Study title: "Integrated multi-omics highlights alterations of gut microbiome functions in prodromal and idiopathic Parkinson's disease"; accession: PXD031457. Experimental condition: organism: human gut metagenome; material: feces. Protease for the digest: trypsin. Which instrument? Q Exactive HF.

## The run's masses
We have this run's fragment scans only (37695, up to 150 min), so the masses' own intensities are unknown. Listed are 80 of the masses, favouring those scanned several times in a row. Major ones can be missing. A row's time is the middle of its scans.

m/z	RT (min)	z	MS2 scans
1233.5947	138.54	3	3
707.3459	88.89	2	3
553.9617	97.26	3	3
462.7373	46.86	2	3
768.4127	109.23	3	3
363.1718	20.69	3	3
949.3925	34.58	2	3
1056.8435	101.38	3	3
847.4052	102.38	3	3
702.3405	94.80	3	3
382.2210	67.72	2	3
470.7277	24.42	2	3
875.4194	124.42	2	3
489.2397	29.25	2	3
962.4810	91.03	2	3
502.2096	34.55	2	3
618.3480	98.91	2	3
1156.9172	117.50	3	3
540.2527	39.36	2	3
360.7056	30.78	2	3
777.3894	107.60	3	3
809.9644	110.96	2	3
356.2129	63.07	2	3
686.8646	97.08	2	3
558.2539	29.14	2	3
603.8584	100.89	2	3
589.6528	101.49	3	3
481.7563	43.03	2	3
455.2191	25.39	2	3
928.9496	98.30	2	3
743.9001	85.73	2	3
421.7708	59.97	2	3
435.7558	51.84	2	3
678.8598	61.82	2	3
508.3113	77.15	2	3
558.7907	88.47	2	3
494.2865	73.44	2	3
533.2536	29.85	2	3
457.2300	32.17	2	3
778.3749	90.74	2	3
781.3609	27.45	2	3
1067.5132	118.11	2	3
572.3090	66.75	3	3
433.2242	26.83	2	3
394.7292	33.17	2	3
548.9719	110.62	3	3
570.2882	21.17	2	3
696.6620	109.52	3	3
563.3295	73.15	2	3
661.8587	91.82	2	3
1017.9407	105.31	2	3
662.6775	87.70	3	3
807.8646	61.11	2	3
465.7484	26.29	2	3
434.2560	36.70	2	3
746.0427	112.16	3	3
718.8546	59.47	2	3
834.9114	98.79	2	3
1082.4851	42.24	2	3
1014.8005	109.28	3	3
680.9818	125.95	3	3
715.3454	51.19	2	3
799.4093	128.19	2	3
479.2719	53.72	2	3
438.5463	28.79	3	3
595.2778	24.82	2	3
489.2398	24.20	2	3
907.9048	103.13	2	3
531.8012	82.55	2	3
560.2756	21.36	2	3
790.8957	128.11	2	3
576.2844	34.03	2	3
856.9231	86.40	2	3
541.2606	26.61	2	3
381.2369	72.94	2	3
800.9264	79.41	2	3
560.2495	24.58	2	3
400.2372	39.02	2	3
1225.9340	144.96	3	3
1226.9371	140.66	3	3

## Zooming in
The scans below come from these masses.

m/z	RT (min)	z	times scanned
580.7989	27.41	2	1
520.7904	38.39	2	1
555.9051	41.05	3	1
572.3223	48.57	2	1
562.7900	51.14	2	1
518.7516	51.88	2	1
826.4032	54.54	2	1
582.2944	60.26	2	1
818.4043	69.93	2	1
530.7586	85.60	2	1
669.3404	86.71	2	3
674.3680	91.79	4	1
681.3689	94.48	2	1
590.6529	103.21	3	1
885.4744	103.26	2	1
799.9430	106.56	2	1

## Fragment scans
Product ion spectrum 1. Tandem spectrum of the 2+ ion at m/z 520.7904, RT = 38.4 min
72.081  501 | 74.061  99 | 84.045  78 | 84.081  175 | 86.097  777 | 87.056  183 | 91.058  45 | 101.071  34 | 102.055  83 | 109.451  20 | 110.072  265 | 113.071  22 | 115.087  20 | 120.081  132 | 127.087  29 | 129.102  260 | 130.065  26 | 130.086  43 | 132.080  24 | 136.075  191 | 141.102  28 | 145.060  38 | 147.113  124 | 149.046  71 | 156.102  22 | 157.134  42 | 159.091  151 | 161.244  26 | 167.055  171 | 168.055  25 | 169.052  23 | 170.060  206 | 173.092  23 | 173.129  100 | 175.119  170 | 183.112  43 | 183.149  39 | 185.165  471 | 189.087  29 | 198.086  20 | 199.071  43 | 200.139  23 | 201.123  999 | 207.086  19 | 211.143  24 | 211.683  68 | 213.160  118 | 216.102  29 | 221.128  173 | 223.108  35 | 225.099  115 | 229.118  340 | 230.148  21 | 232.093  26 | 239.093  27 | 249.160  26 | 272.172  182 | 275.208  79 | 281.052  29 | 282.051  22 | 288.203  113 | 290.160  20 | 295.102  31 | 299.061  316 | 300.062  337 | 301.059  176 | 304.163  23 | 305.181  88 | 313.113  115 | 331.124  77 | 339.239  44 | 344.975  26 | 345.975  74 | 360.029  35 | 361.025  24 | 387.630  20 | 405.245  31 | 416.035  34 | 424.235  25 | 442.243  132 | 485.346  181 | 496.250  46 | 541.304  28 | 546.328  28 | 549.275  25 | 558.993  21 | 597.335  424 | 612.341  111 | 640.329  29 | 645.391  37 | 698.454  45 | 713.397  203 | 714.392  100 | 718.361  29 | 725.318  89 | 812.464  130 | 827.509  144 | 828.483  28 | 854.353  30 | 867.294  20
Sequence: DIVTAVHSAK
Estimated confidence: very strong
Close rivals: none in contention
Labelled peaks:
| m/z | ion |
|---|---|
| 201.12 | a2 |
| 86.10 | immonium L/I |
| 72.08 | immonium V |
| 229.12 | b2 |
| 110.07 | immonium H |
| 129.10 | y1-H2O |
| 713.40 | y7 |
| 84.08 | immonium K-NH3 |
| 442.24 | y4 |
| 812.46 | y8 |
| 147.11 | y1 |
| 612.34 | y6 |
| 74.06 | immonium T |
| 305.18 | y3 |
| 130.09 | y1-NH3 |
| 541.30 | y5 |
| 424.24 | y4-H2O |
| 200.14 | y2-H2O |

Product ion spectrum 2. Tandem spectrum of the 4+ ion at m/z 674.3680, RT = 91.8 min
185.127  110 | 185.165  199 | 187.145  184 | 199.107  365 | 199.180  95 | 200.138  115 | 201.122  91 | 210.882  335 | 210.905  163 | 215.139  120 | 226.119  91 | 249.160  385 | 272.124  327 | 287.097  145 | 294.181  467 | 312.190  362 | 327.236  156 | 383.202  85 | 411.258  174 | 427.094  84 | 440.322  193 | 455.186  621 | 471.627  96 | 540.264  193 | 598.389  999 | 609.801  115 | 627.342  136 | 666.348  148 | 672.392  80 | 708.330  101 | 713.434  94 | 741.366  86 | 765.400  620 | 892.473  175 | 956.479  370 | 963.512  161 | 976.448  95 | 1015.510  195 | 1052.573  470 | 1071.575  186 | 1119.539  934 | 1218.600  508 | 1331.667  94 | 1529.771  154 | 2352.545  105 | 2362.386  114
Sequence: KVVISAPAGNDLPTIVYNTNHETLK
Estimated confidence: strong
Close rivals: none in contention
Labelled peaks:
| m/z | ion |
|---|---|
| 598.39 | b6 |
| 1119.54 | y9 |
| 455.19 | int. PAGND |
| 765.40 | y13 2+ |
| 1218.60 | y10 |
| 1052.57 | b11 |
| 294.18 | int. LPT-H2O |
| 956.48 | y8 |
| 199.11 | int. PT |
| 312.19 | int. LPT |
| 440.32 | b4 |
| 187.15 | int. TI-CO |
| 411.26 | int. PTIV |
| 327.24 | b3 |
| 1529.77 | y13 |
| 666.35 | y11 2+ |
| 287.10 | int. GND |
| 627.34 | y5 |
| 215.14 | int. TI |
| 609.80 | y10 2+ |
| 1331.67 | y11 |
| 226.12 | int. PAG |
| 201.12 | int. IS |

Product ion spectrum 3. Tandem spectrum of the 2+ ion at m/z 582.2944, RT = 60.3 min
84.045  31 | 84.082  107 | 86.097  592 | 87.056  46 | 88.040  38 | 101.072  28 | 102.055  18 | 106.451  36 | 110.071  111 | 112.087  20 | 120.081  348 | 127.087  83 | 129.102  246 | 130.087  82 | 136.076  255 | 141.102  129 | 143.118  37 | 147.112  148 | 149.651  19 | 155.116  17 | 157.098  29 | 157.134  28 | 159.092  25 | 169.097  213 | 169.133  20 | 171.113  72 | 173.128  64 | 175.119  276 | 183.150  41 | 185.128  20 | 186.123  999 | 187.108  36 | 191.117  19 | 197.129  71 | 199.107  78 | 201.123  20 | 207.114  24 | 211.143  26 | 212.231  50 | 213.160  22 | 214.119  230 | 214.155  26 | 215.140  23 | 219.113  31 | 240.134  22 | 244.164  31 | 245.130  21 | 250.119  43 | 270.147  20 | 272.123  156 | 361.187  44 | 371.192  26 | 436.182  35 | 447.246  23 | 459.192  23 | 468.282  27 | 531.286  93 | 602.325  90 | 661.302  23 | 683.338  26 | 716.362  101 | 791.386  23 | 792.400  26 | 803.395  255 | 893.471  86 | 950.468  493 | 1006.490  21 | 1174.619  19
Sequence: NVFSNAGALDR
Estimated confidence: moderate
Close rivals: none in contention
Labelled peaks:
| m/z | ion |
|---|---|
| 186.12 | a2 |
| 86.10 | immonium L/I |
| 950.47 | y9 |
| 120.08 | immonium F |
| 175.12 | y1 |
| 803.40 | y8 |
| 214.12 | b2 |
| 716.36 | y7 |
| 531.29 | y5 |
| 602.33 | y6 |
| 87.06 | a1 |
| 361.19 | b3 |
| 88.04 | immonium D |
| 157.13 | int. AL-CO |
| 112.09 | immonium R-NH3 |
| 185.13 | int. AL |

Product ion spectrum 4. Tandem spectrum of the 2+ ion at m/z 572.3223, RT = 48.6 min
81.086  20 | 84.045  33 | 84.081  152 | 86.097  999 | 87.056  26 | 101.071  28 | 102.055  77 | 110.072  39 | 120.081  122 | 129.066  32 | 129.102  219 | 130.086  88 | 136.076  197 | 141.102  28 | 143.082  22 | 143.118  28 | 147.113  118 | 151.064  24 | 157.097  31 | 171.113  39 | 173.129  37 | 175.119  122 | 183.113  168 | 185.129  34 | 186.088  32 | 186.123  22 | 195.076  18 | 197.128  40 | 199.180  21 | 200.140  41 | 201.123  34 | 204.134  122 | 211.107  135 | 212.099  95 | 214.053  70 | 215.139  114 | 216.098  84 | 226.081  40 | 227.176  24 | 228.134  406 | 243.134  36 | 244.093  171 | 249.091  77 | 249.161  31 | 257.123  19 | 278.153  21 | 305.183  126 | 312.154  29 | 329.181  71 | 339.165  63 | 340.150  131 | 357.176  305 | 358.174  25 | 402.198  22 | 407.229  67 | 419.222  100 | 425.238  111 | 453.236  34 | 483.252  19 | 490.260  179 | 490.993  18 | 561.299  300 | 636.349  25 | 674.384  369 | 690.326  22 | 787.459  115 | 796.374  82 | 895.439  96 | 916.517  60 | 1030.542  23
Sequence: LNEILAANTGK
Estimated confidence: very strong
Close rivals: none in contention
Labelled peaks:
| m/z | ion |
|---|---|
| 86.10 | immonium L/I |
| 228.13 | b2 |
| 674.38 | y7 |
| 357.18 | b3 |
| 561.30 | y6 |
| 129.10 | y1-H2O |
| 490.26 | y5 |
| 244.09 | int. NE |
| 84.08 | immonium K-NH3 |
| 211.11 | b2-NH3 |
| 340.15 | b3-NH3 |
| 305.18 | y3 |
| 204.13 | y2 |
| 147.11 | y1 |
| 787.46 | y8 |
| 215.14 | int. EI-CO |
| 419.22 | y4 |
| 130.09 | y1-NH3 |
| 216.10 | int. NT |
| 102.06 | immonium E |
| 329.18 | a3 |
| 339.17 | b3-H2O |
| 916.52 | y9 |
| 200.14 | a2 |
| 226.08 | int. NE-H2O |
| 243.13 | int. EI |
| 185.13 | int. LA |
| 453.24 | b4-NH3 |
| 84.05 | immonium E-H2O |
| 186.09 | int. AN |
| 87.06 | immonium N |
| 358.17 | int. AANT |
| 227.18 | int. IL |
| 1030.54 | y10 |
| 402.20 | y4-NH3 |
| 143.08 | int. AA |
| 186.12 | y2-H2O |
| 199.18 | int. IL-CO |
| 257.12 | int. AAN |

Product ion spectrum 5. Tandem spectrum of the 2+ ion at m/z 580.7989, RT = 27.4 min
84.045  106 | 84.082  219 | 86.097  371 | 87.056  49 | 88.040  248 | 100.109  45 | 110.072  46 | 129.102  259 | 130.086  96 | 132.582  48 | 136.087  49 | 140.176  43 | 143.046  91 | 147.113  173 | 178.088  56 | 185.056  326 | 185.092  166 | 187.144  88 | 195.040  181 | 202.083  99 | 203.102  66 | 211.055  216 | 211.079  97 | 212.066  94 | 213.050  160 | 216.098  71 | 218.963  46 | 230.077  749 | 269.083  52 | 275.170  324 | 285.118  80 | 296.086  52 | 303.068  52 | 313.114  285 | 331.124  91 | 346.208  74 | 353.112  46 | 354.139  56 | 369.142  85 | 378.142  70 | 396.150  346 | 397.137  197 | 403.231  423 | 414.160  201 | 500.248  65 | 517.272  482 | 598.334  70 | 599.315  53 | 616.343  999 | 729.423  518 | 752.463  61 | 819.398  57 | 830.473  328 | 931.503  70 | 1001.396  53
Sequence: DNTTIVNGAGAK
Estimated confidence: very strong
Close rivals: none in contention
Labelled peaks:
| m/z | ion |
|---|---|
| 616.34 | y7 |
| 230.08 | b2 |
| 729.42 | y8 |
| 517.27 | y6 |
| 403.23 | y5 |
| 86.10 | immonium L/I |
| 830.47 | y9 |
| 275.17 | y3 |
| 313.11 | b3-H2O |
| 129.10 | y1-H2O |
| 88.04 | a1 |
| 84.08 | immonium K-NH3 |
| 414.16 | b4-H2O |
| 147.11 | y1 |
| 185.09 | int. TT-H2O |
| 213.05 | b2-NH3 |
| 202.08 | a2 |
| 130.09 | y1-NH3 |
| 212.07 | b2-H2O |
| 331.12 | b3 |
| 346.21 | y4 |
| 216.10 | int. NT |
| 203.10 | int. TT |
| 500.25 | y6-NH3 |
| 599.32 | y7-NH3 |
| 87.06 | immonium N |

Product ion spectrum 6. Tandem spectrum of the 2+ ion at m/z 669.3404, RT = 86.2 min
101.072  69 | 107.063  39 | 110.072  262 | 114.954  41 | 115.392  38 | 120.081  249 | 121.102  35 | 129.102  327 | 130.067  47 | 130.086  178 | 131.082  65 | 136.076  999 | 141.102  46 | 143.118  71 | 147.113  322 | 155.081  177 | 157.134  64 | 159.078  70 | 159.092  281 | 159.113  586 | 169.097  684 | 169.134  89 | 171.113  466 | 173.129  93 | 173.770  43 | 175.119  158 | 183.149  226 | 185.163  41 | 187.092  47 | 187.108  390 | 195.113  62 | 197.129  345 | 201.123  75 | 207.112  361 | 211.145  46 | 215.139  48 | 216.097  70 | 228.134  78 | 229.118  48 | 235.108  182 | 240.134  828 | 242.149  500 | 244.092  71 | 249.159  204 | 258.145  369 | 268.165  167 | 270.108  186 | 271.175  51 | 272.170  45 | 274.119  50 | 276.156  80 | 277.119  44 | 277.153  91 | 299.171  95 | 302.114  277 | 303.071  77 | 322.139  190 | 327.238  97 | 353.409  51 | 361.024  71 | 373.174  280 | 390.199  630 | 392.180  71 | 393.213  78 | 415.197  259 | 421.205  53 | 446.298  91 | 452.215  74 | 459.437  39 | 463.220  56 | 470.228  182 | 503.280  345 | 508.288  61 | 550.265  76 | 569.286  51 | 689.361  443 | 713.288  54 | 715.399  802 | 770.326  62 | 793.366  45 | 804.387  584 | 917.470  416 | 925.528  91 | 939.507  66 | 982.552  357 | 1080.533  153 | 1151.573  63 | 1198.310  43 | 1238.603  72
Sequence: VSAYIDWINEK
Estimated confidence: very strong
Close rivals: none in contention
Labelled peaks:
| m/z | ion |
|---|---|
| 136.08 | immonium Y |
| 240.13 | b3-H2O |
| 169.10 | b2-H2O |
| 390.20 | y3 |
| 159.11 | a2 |
| 804.39 | y6 |
| 689.36 | y5 |
| 917.47 | y7 |
| 187.11 | b2 |
| 258.15 | b3 |
| 207.11 | int. AY-CO |
| 503.28 | y4 |
| 129.10 | y1-H2O |
| 147.11 | y1 |
| 159.09 | immonium W |
| 373.17 | y3-NH3 |
| 302.11 | int. DW |
| 415.20 | int. IDW |
| 249.16 | int. YI-CO |
| 322.14 | int. SAY |
| 235.11 | int. AY |
| 130.09 | y1-NH3 |
| 1080.53 | y8 |
| 277.15 | int. YI |
| 276.16 | y2 |
| 228.13 | int. IN |
| 393.21 | a4 |
| 201.12 | int. ID-CO |
| 1238.60 | y10 |
| 392.18 | int. YID |
| 244.09 | int. NE |
| 159.08 | int. SA |
| 216.10 | int. NE-CO |
| 131.08 | int. SA-CO |
| 1151.57 | y9 |
| 463.22 | int. AYID |
| 421.21 | b4 |
| 274.12 | int. DW-CO |
| 229.12 | int. ID |

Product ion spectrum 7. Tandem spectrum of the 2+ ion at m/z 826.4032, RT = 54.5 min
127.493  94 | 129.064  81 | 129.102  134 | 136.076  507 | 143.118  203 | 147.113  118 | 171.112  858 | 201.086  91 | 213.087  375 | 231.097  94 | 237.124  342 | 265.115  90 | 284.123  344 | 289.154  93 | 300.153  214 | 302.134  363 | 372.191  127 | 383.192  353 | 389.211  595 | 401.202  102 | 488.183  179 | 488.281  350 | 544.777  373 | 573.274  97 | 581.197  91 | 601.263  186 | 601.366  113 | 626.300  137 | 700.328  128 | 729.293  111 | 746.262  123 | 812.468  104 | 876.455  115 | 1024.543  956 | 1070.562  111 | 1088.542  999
Sequence: VAETYPDM(ox)QIVGNAK
Estimated confidence: very strong
Close rivals: none in contention
Labelled peaks:
| m/z | ion |
|---|---|
| 1088.54 | y10 |
| 1024.54 | y10-CH4SO |
| 171.11 | b2 |
| 389.21 | y4 |
| 136.08 | immonium Y |
| 213.09 | int. PD |
| 544.78 | y10 2+ |
| 302.13 | int. AET |
| 383.19 | b4-H2O |
| 488.28 | y5 |
| 284.12 | int. AET-H2O |
| 237.12 | int. TY-CO |
| 300.15 | b3 |
| 143.12 | a2 |
| 601.26 | int. PDM(ox)QI |
| 488.18 | int. PDM(ox)Q |
| 626.30 | y11 2+ |
| 129.10 | y1-H2O |
| 700.33 | int. PDM(ox)QIV |
| 372.19 | y4-NH3 |
| 147.11 | y1 |
| 876.46 | y8 |
| 601.37 | y6 |
| 401.20 | b4 |
| 231.10 | int. ET |
| 201.09 | int. AE |
| 265.12 | int. TY |

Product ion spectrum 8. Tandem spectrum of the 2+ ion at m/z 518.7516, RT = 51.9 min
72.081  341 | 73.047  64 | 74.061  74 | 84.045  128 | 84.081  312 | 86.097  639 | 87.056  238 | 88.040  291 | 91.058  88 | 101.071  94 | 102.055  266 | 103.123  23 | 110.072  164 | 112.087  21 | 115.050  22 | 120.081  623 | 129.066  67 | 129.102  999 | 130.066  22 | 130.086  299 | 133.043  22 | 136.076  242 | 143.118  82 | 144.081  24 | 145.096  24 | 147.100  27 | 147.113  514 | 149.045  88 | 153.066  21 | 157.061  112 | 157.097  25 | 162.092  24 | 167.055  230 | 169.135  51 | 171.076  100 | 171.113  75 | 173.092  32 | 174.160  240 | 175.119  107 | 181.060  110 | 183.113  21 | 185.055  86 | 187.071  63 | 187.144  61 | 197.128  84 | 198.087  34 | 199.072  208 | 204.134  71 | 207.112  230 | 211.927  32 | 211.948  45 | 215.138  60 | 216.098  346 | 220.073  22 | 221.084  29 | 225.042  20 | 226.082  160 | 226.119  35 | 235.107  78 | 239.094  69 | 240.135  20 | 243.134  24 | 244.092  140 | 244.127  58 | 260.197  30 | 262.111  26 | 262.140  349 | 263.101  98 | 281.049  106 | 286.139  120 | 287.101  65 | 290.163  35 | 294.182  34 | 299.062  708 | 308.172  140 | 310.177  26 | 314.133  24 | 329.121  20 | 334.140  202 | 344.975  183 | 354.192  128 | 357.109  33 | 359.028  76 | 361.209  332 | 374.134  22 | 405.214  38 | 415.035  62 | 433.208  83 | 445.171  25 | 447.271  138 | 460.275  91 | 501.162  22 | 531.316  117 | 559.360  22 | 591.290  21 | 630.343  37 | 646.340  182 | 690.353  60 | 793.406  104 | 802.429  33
Sequence: NEFDAVVDK
Estimated confidence: very strong
Close rivals: none in contention
Labelled peaks:
| m/z | ion |
|---|---|
| 129.10 | y1-H2O |
| 120.08 | immonium F |
| 147.11 | y1 |
| 262.14 | y2 |
| 216.10 | a2 |
| 72.08 | immonium V |
| 361.21 | y3 |
| 84.08 | immonium K-NH3 |
| 130.09 | y1-NH3 |
| 88.04 | immonium D |
| 102.06 | immonium E |
| 87.06 | a1 |
| 334.14 | int. FDA |
| 646.34 | y6 |
| 226.08 | b2-H2O |
| 244.09 | b2 |
| 84.05 | immonium E-H2O |
| 286.14 | int. DAV |
| 531.32 | y5 |
| 793.41 | y7 |
| 460.28 | y4 |
| 433.21 | int. FDAV |
| 244.13 | y2-H2O |
| 374.13 | b3-NH3 |

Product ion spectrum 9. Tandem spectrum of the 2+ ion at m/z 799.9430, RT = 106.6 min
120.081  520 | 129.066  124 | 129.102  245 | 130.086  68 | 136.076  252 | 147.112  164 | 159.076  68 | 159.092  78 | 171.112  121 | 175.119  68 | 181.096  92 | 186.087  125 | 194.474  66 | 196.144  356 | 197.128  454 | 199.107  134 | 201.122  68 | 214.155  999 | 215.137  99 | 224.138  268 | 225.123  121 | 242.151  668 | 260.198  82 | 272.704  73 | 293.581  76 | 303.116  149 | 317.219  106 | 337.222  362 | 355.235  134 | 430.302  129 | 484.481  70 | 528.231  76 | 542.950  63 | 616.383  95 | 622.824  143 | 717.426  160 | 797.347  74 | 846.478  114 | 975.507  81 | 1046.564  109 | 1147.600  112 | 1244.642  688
Sequence: QILPTAEETWLGLK
Estimated confidence: very strong
Close rivals: none in contention
Labelled peaks:
| m/z | ion |
|---|---|
| 214.16 | a2 |
| 1244.64 | y11 |
| 242.15 | b2 |
| 337.22 | b3-H2O |
| 224.14 | b2-H2O |
| 129.10 | y1-H2O |
| 147.11 | y1 |
| 717.43 | y6 |
| 622.82 | y11 2+ |
| 199.11 | int. PT |
| 355.24 | b3 |
| 430.30 | y4 |
| 171.11 | int. LG |
| 225.12 | b2-NH3 |
| 846.48 | y7 |
| 1147.60 | y10 |
| 1046.56 | y9 |
| 317.22 | y3 |
| 616.38 | y5 |
| 181.10 | int. PT-H2O |
| 260.20 | y2 |
| 975.51 | y8 |
| 159.09 | immonium W |
| 528.23 | int. PTAEE |
| 130.09 | y1-NH3 |

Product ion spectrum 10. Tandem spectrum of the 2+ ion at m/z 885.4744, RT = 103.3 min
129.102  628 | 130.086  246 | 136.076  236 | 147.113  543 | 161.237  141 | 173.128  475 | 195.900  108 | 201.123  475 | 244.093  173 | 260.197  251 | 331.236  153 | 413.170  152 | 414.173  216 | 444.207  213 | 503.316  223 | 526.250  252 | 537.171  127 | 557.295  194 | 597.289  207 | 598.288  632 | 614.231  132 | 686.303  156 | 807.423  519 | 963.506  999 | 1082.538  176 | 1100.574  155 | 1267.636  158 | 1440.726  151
Sequence: SLDQLLHPTFDTAALK
Estimated confidence: very strong
Close rivals: none in contention
Labelled peaks:
| m/z | ion |
|---|---|
| 963.51 | y9 |
| 129.10 | y1-H2O |
| 147.11 | y1 |
| 807.42 | b7 |
| 173.13 | a2 |
| 201.12 | b2 |
| 260.20 | y2 |
| 130.09 | y1-NH3 |
| 503.32 | y5 |
| 444.21 | b4 |
| 557.30 | b5 |
| 244.09 | int. DQ |
| 1267.64 | b11 |
| 1100.57 | y10 |
| 331.24 | y3 |

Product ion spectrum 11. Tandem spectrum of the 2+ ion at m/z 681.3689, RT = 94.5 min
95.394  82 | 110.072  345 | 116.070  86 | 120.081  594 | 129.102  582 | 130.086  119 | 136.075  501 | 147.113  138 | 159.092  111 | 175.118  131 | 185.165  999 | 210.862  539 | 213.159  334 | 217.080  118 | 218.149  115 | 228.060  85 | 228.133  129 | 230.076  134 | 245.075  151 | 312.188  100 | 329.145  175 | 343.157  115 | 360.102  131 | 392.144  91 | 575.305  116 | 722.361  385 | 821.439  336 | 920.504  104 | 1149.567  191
Sequence: VLNDVVFDELAK
Estimated confidence: very strong
Close rivals: none in contention
Labelled peaks:
| m/z | ion |
|---|---|
| 185.17 | a2 |
| 120.08 | immonium F |
| 129.10 | y1-H2O |
| 722.36 | y6 |
| 821.44 | y7 |
| 213.16 | b2 |
| 1149.57 | y10 |
| 329.15 | int. NDV |
| 245.08 | int. DE |
| 147.11 | y1 |
| 230.08 | int. ND |
| 228.13 | int. LN |
| 130.09 | y1-NH3 |
| 217.08 | int. DE-CO |
| 575.31 | y5 |
| 218.15 | y2 |
| 920.50 | y8 |
| 392.14 | int. FDE |

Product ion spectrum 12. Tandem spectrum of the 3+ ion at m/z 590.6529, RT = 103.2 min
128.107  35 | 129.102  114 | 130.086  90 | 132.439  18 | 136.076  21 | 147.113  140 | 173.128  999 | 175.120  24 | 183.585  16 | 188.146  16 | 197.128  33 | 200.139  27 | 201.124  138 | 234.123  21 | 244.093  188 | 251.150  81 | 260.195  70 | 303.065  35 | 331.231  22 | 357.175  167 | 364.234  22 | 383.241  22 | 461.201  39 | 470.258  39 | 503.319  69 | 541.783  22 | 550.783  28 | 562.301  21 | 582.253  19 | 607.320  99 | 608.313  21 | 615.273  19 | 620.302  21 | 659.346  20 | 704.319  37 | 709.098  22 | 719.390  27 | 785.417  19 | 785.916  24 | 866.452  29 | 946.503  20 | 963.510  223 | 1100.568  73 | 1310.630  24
The same neutral mass as scan 10, at another charge and at about the same time. The peaks in common include scan 10's b2, y1, y2, y3, y5, y9 and y10.
Sequence: SLDQLLHPTFDTAALK
Estimated confidence: very strong
Close rivals: none in contention
Labelled peaks:
| m/z | ion |
|---|---|
| 173.13 | a2 |
| 963.51 | y9 |
| 244.09 | int. DQ |
| 357.18 | int. LDQ |
| 147.11 | y1 |
| 201.12 | b2 |
| 129.10 | y1-H2O |
| 130.09 | y1-NH3 |
| 251.15 | int. LH |
| 1100.57 | y10 |
| 260.20 | y2 |
| 503.32 | y5 |
| 470.26 | int. LDQL |
| 461.20 | int. PTFD |
| 866.45 | y8 |
| 550.78 | y10 2+ |
| 719.39 | y13-NH3 2+ |
| 785.92 | y14 2+ 13C |
| 331.23 | y3 |
| 364.23 | int. LLH |
| 541.78 | y10-H2O 2+ |
| 946.50 | y9-NH3 |
| 785.42 | y14 2+ |

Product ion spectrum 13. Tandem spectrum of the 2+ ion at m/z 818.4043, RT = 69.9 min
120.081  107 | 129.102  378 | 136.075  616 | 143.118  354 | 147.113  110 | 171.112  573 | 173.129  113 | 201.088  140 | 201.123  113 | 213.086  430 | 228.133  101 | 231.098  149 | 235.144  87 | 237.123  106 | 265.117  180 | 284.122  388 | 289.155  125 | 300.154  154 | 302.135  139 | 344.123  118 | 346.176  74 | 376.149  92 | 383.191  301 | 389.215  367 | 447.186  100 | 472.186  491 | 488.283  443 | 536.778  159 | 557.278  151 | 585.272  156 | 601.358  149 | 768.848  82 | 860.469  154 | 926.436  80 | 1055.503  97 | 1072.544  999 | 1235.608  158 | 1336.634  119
Compared with scan 7, this peptide measures about 16.00 Da lighter. Recurring here: scan 7's b2, b3, y1, y4, y5 and y6. Moved by the same mass, divided by the ion's charge: that scan's y8 to 860.47, y10 to 1072.54, y10 2+ to 536.78.
Sequence: VAETYPDMQIVGNAK
Estimated confidence: very strong
Close rivals: none in contention
Labelled peaks:
| m/z | ion |
|---|---|
| 1072.54 | y10 |
| 136.08 | immonium Y |
| 171.11 | b2 |
| 472.19 | int. PDMQ |
| 488.28 | y5 |
| 213.09 | int. PD |
| 284.12 | int. AET-H2O |
| 129.10 | y1-H2O |
| 389.22 | y4 |
| 143.12 | a2 |
| 383.19 | b4-H2O |
| 265.12 | int. TY |
| 536.78 | y10 2+ |
| 1235.61 | y11 |
| 585.27 | int. PDMQI |
| 300.15 | b3 |
| 860.47 | y8 |
| 601.36 | y6 |
| 231.10 | int. ET |
| 201.09 | int. AE |
| 302.14 | int. AET |
| 201.12 | y2-NH3 |
| 147.11 | y1 |
| 237.12 | int. TY-CO |
| 1055.50 | y10-NH3 |
| 376.15 | int. YPD |

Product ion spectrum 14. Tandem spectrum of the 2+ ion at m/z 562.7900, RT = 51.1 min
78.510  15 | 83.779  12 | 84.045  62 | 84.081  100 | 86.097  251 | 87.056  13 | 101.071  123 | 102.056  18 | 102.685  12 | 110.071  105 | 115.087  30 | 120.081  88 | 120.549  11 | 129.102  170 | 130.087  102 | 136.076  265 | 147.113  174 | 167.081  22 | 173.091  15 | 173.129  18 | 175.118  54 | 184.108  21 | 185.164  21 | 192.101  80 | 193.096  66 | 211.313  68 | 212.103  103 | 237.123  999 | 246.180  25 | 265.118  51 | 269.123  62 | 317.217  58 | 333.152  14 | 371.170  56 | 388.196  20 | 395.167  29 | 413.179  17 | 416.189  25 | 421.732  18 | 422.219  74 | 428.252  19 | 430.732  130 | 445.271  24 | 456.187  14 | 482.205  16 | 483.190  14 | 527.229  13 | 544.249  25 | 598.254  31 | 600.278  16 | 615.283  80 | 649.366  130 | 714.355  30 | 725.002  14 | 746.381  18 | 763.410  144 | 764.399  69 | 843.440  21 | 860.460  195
Sequence: TYPNGFQAVK
Estimated confidence: very strong
Close rivals: none in contention
Labelled peaks:
| m/z | ion |
|---|---|
| 237.12 | a2 |
| 136.08 | immonium Y |
| 860.46 | y8 |
| 147.11 | y1 |
| 129.10 | y1-H2O |
| 763.41 | y7 |
| 649.37 | y6 |
| 430.73 | y8 2+ |
| 101.07 | immonium Q |
| 212.10 | int. PN |
| 130.09 | y1-NH3 |
| 84.08 | immonium K-NH3 |
| 120.08 | immonium F |
| 615.28 | int. PNGFQA |
| 422.22 | y8-NH3 2+ |
| 84.05 | immonium Q-NH3 |
| 269.12 | int. PNG |
| 317.22 | y3 |
| 265.12 | b2 |
| 246.18 | y2 |
| 544.25 | int. PNGFQ |
| 416.19 | int. PNGF |
| 445.27 | y4 |
| 184.11 | int. PN-CO |
| 843.44 | y8-NH3 |
| 428.25 | y4-NH3 |
| 746.38 | y7-NH3 |
| 333.15 | int. GFQ |
| 87.06 | immonium N |

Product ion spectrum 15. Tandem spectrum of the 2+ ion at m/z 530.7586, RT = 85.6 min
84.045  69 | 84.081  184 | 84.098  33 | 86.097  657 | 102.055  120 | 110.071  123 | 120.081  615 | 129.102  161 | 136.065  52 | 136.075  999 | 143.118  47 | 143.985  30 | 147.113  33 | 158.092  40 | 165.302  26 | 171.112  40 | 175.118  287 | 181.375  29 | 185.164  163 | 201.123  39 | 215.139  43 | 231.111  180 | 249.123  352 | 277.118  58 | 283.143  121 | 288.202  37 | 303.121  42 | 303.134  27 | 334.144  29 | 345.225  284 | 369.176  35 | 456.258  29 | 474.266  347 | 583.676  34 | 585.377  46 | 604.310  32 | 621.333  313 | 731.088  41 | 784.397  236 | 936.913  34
Sequence: EFYFEGIR
Estimated confidence: very strong
Close rivals: none in contention
Labelled peaks:
| m/z | ion |
|---|---|
| 136.08 | immonium Y |
| 86.10 | immonium L/I |
| 120.08 | immonium F |
| 249.12 | a2 |
| 474.27 | y4 |
| 621.33 | y5 |
| 175.12 | y1 |
| 345.23 | y3 |
| 784.40 | y6 |
| 102.06 | a1 |
| 84.05 | immonium E-H2O |
| 277.12 | b2 |
| 143.12 | int. GI-CO |
| 158.09 | y1-NH3 |
| 171.11 | int. GI |
| 288.20 | y2 |
| 604.31 | y5-NH3 |
| 456.26 | y4-H2O |

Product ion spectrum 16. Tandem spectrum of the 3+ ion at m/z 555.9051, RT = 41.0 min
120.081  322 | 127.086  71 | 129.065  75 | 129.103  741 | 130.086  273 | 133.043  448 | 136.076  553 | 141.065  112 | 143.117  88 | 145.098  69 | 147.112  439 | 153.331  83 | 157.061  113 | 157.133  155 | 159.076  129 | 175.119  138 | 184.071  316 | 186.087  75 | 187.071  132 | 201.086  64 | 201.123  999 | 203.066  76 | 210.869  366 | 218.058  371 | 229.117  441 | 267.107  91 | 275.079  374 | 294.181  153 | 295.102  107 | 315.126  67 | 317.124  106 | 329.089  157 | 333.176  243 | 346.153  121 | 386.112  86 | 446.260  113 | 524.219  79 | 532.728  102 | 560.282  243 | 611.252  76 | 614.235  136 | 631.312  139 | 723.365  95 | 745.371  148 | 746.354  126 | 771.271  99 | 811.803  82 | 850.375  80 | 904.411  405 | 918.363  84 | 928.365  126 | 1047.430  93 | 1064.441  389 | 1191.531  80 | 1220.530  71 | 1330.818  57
Sequence: VEGC(cam)GVC(cam)GTDAHEFK
Estimated confidence: very strong
Close rivals: none in contention
Labelled peaks:
| m/z | ion |
|---|---|
| 201.12 | a2 |
| 129.10 | y1-H2O |
| 133.04 | immonium C(cam) |
| 229.12 | b2 |
| 147.11 | y1 |
| 904.41 | y8 |
| 1064.44 | y9 |
| 275.08 | int. GC(cam)G |
| 120.08 | immonium F |
| 130.09 | y1-NH3 |
| 560.28 | y4 |
| 294.18 | y2 |
| 631.31 | y5 |
| 746.35 | y6 |
| 532.73 | y9 2+ |
| 1047.43 | y9-NH3 |
| 524.22 | y9-NH3 2+ |
| 1220.53 | y11 |

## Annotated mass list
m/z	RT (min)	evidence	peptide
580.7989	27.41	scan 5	DNTTIVNGAGAK
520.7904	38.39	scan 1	DIVTAVHSAK
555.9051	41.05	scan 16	VEGC(cam)GVC(cam)GTDAHEFK
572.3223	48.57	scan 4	LNEILAANTGK
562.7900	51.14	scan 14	TYPNGFQAVK
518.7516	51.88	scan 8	NEFDAVVDK
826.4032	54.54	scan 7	VAETYPDM(ox)QIVGNAK
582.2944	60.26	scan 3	NVFSNAGALDR (uncertain)
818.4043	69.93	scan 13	VAETYPDMQIVGNAK
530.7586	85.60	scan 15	EFYFEGIR
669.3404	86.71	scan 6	VSAYIDWINEK
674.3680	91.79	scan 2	KVVISAPAGNDLPTIVYNTNHETLK
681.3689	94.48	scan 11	VLNDVVFDELAK
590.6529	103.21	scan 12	SLDQLLHPTFDTAALK
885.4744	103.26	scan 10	SLDQLLHPTFDTAALK
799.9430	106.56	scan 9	QILPTAEETWLGLK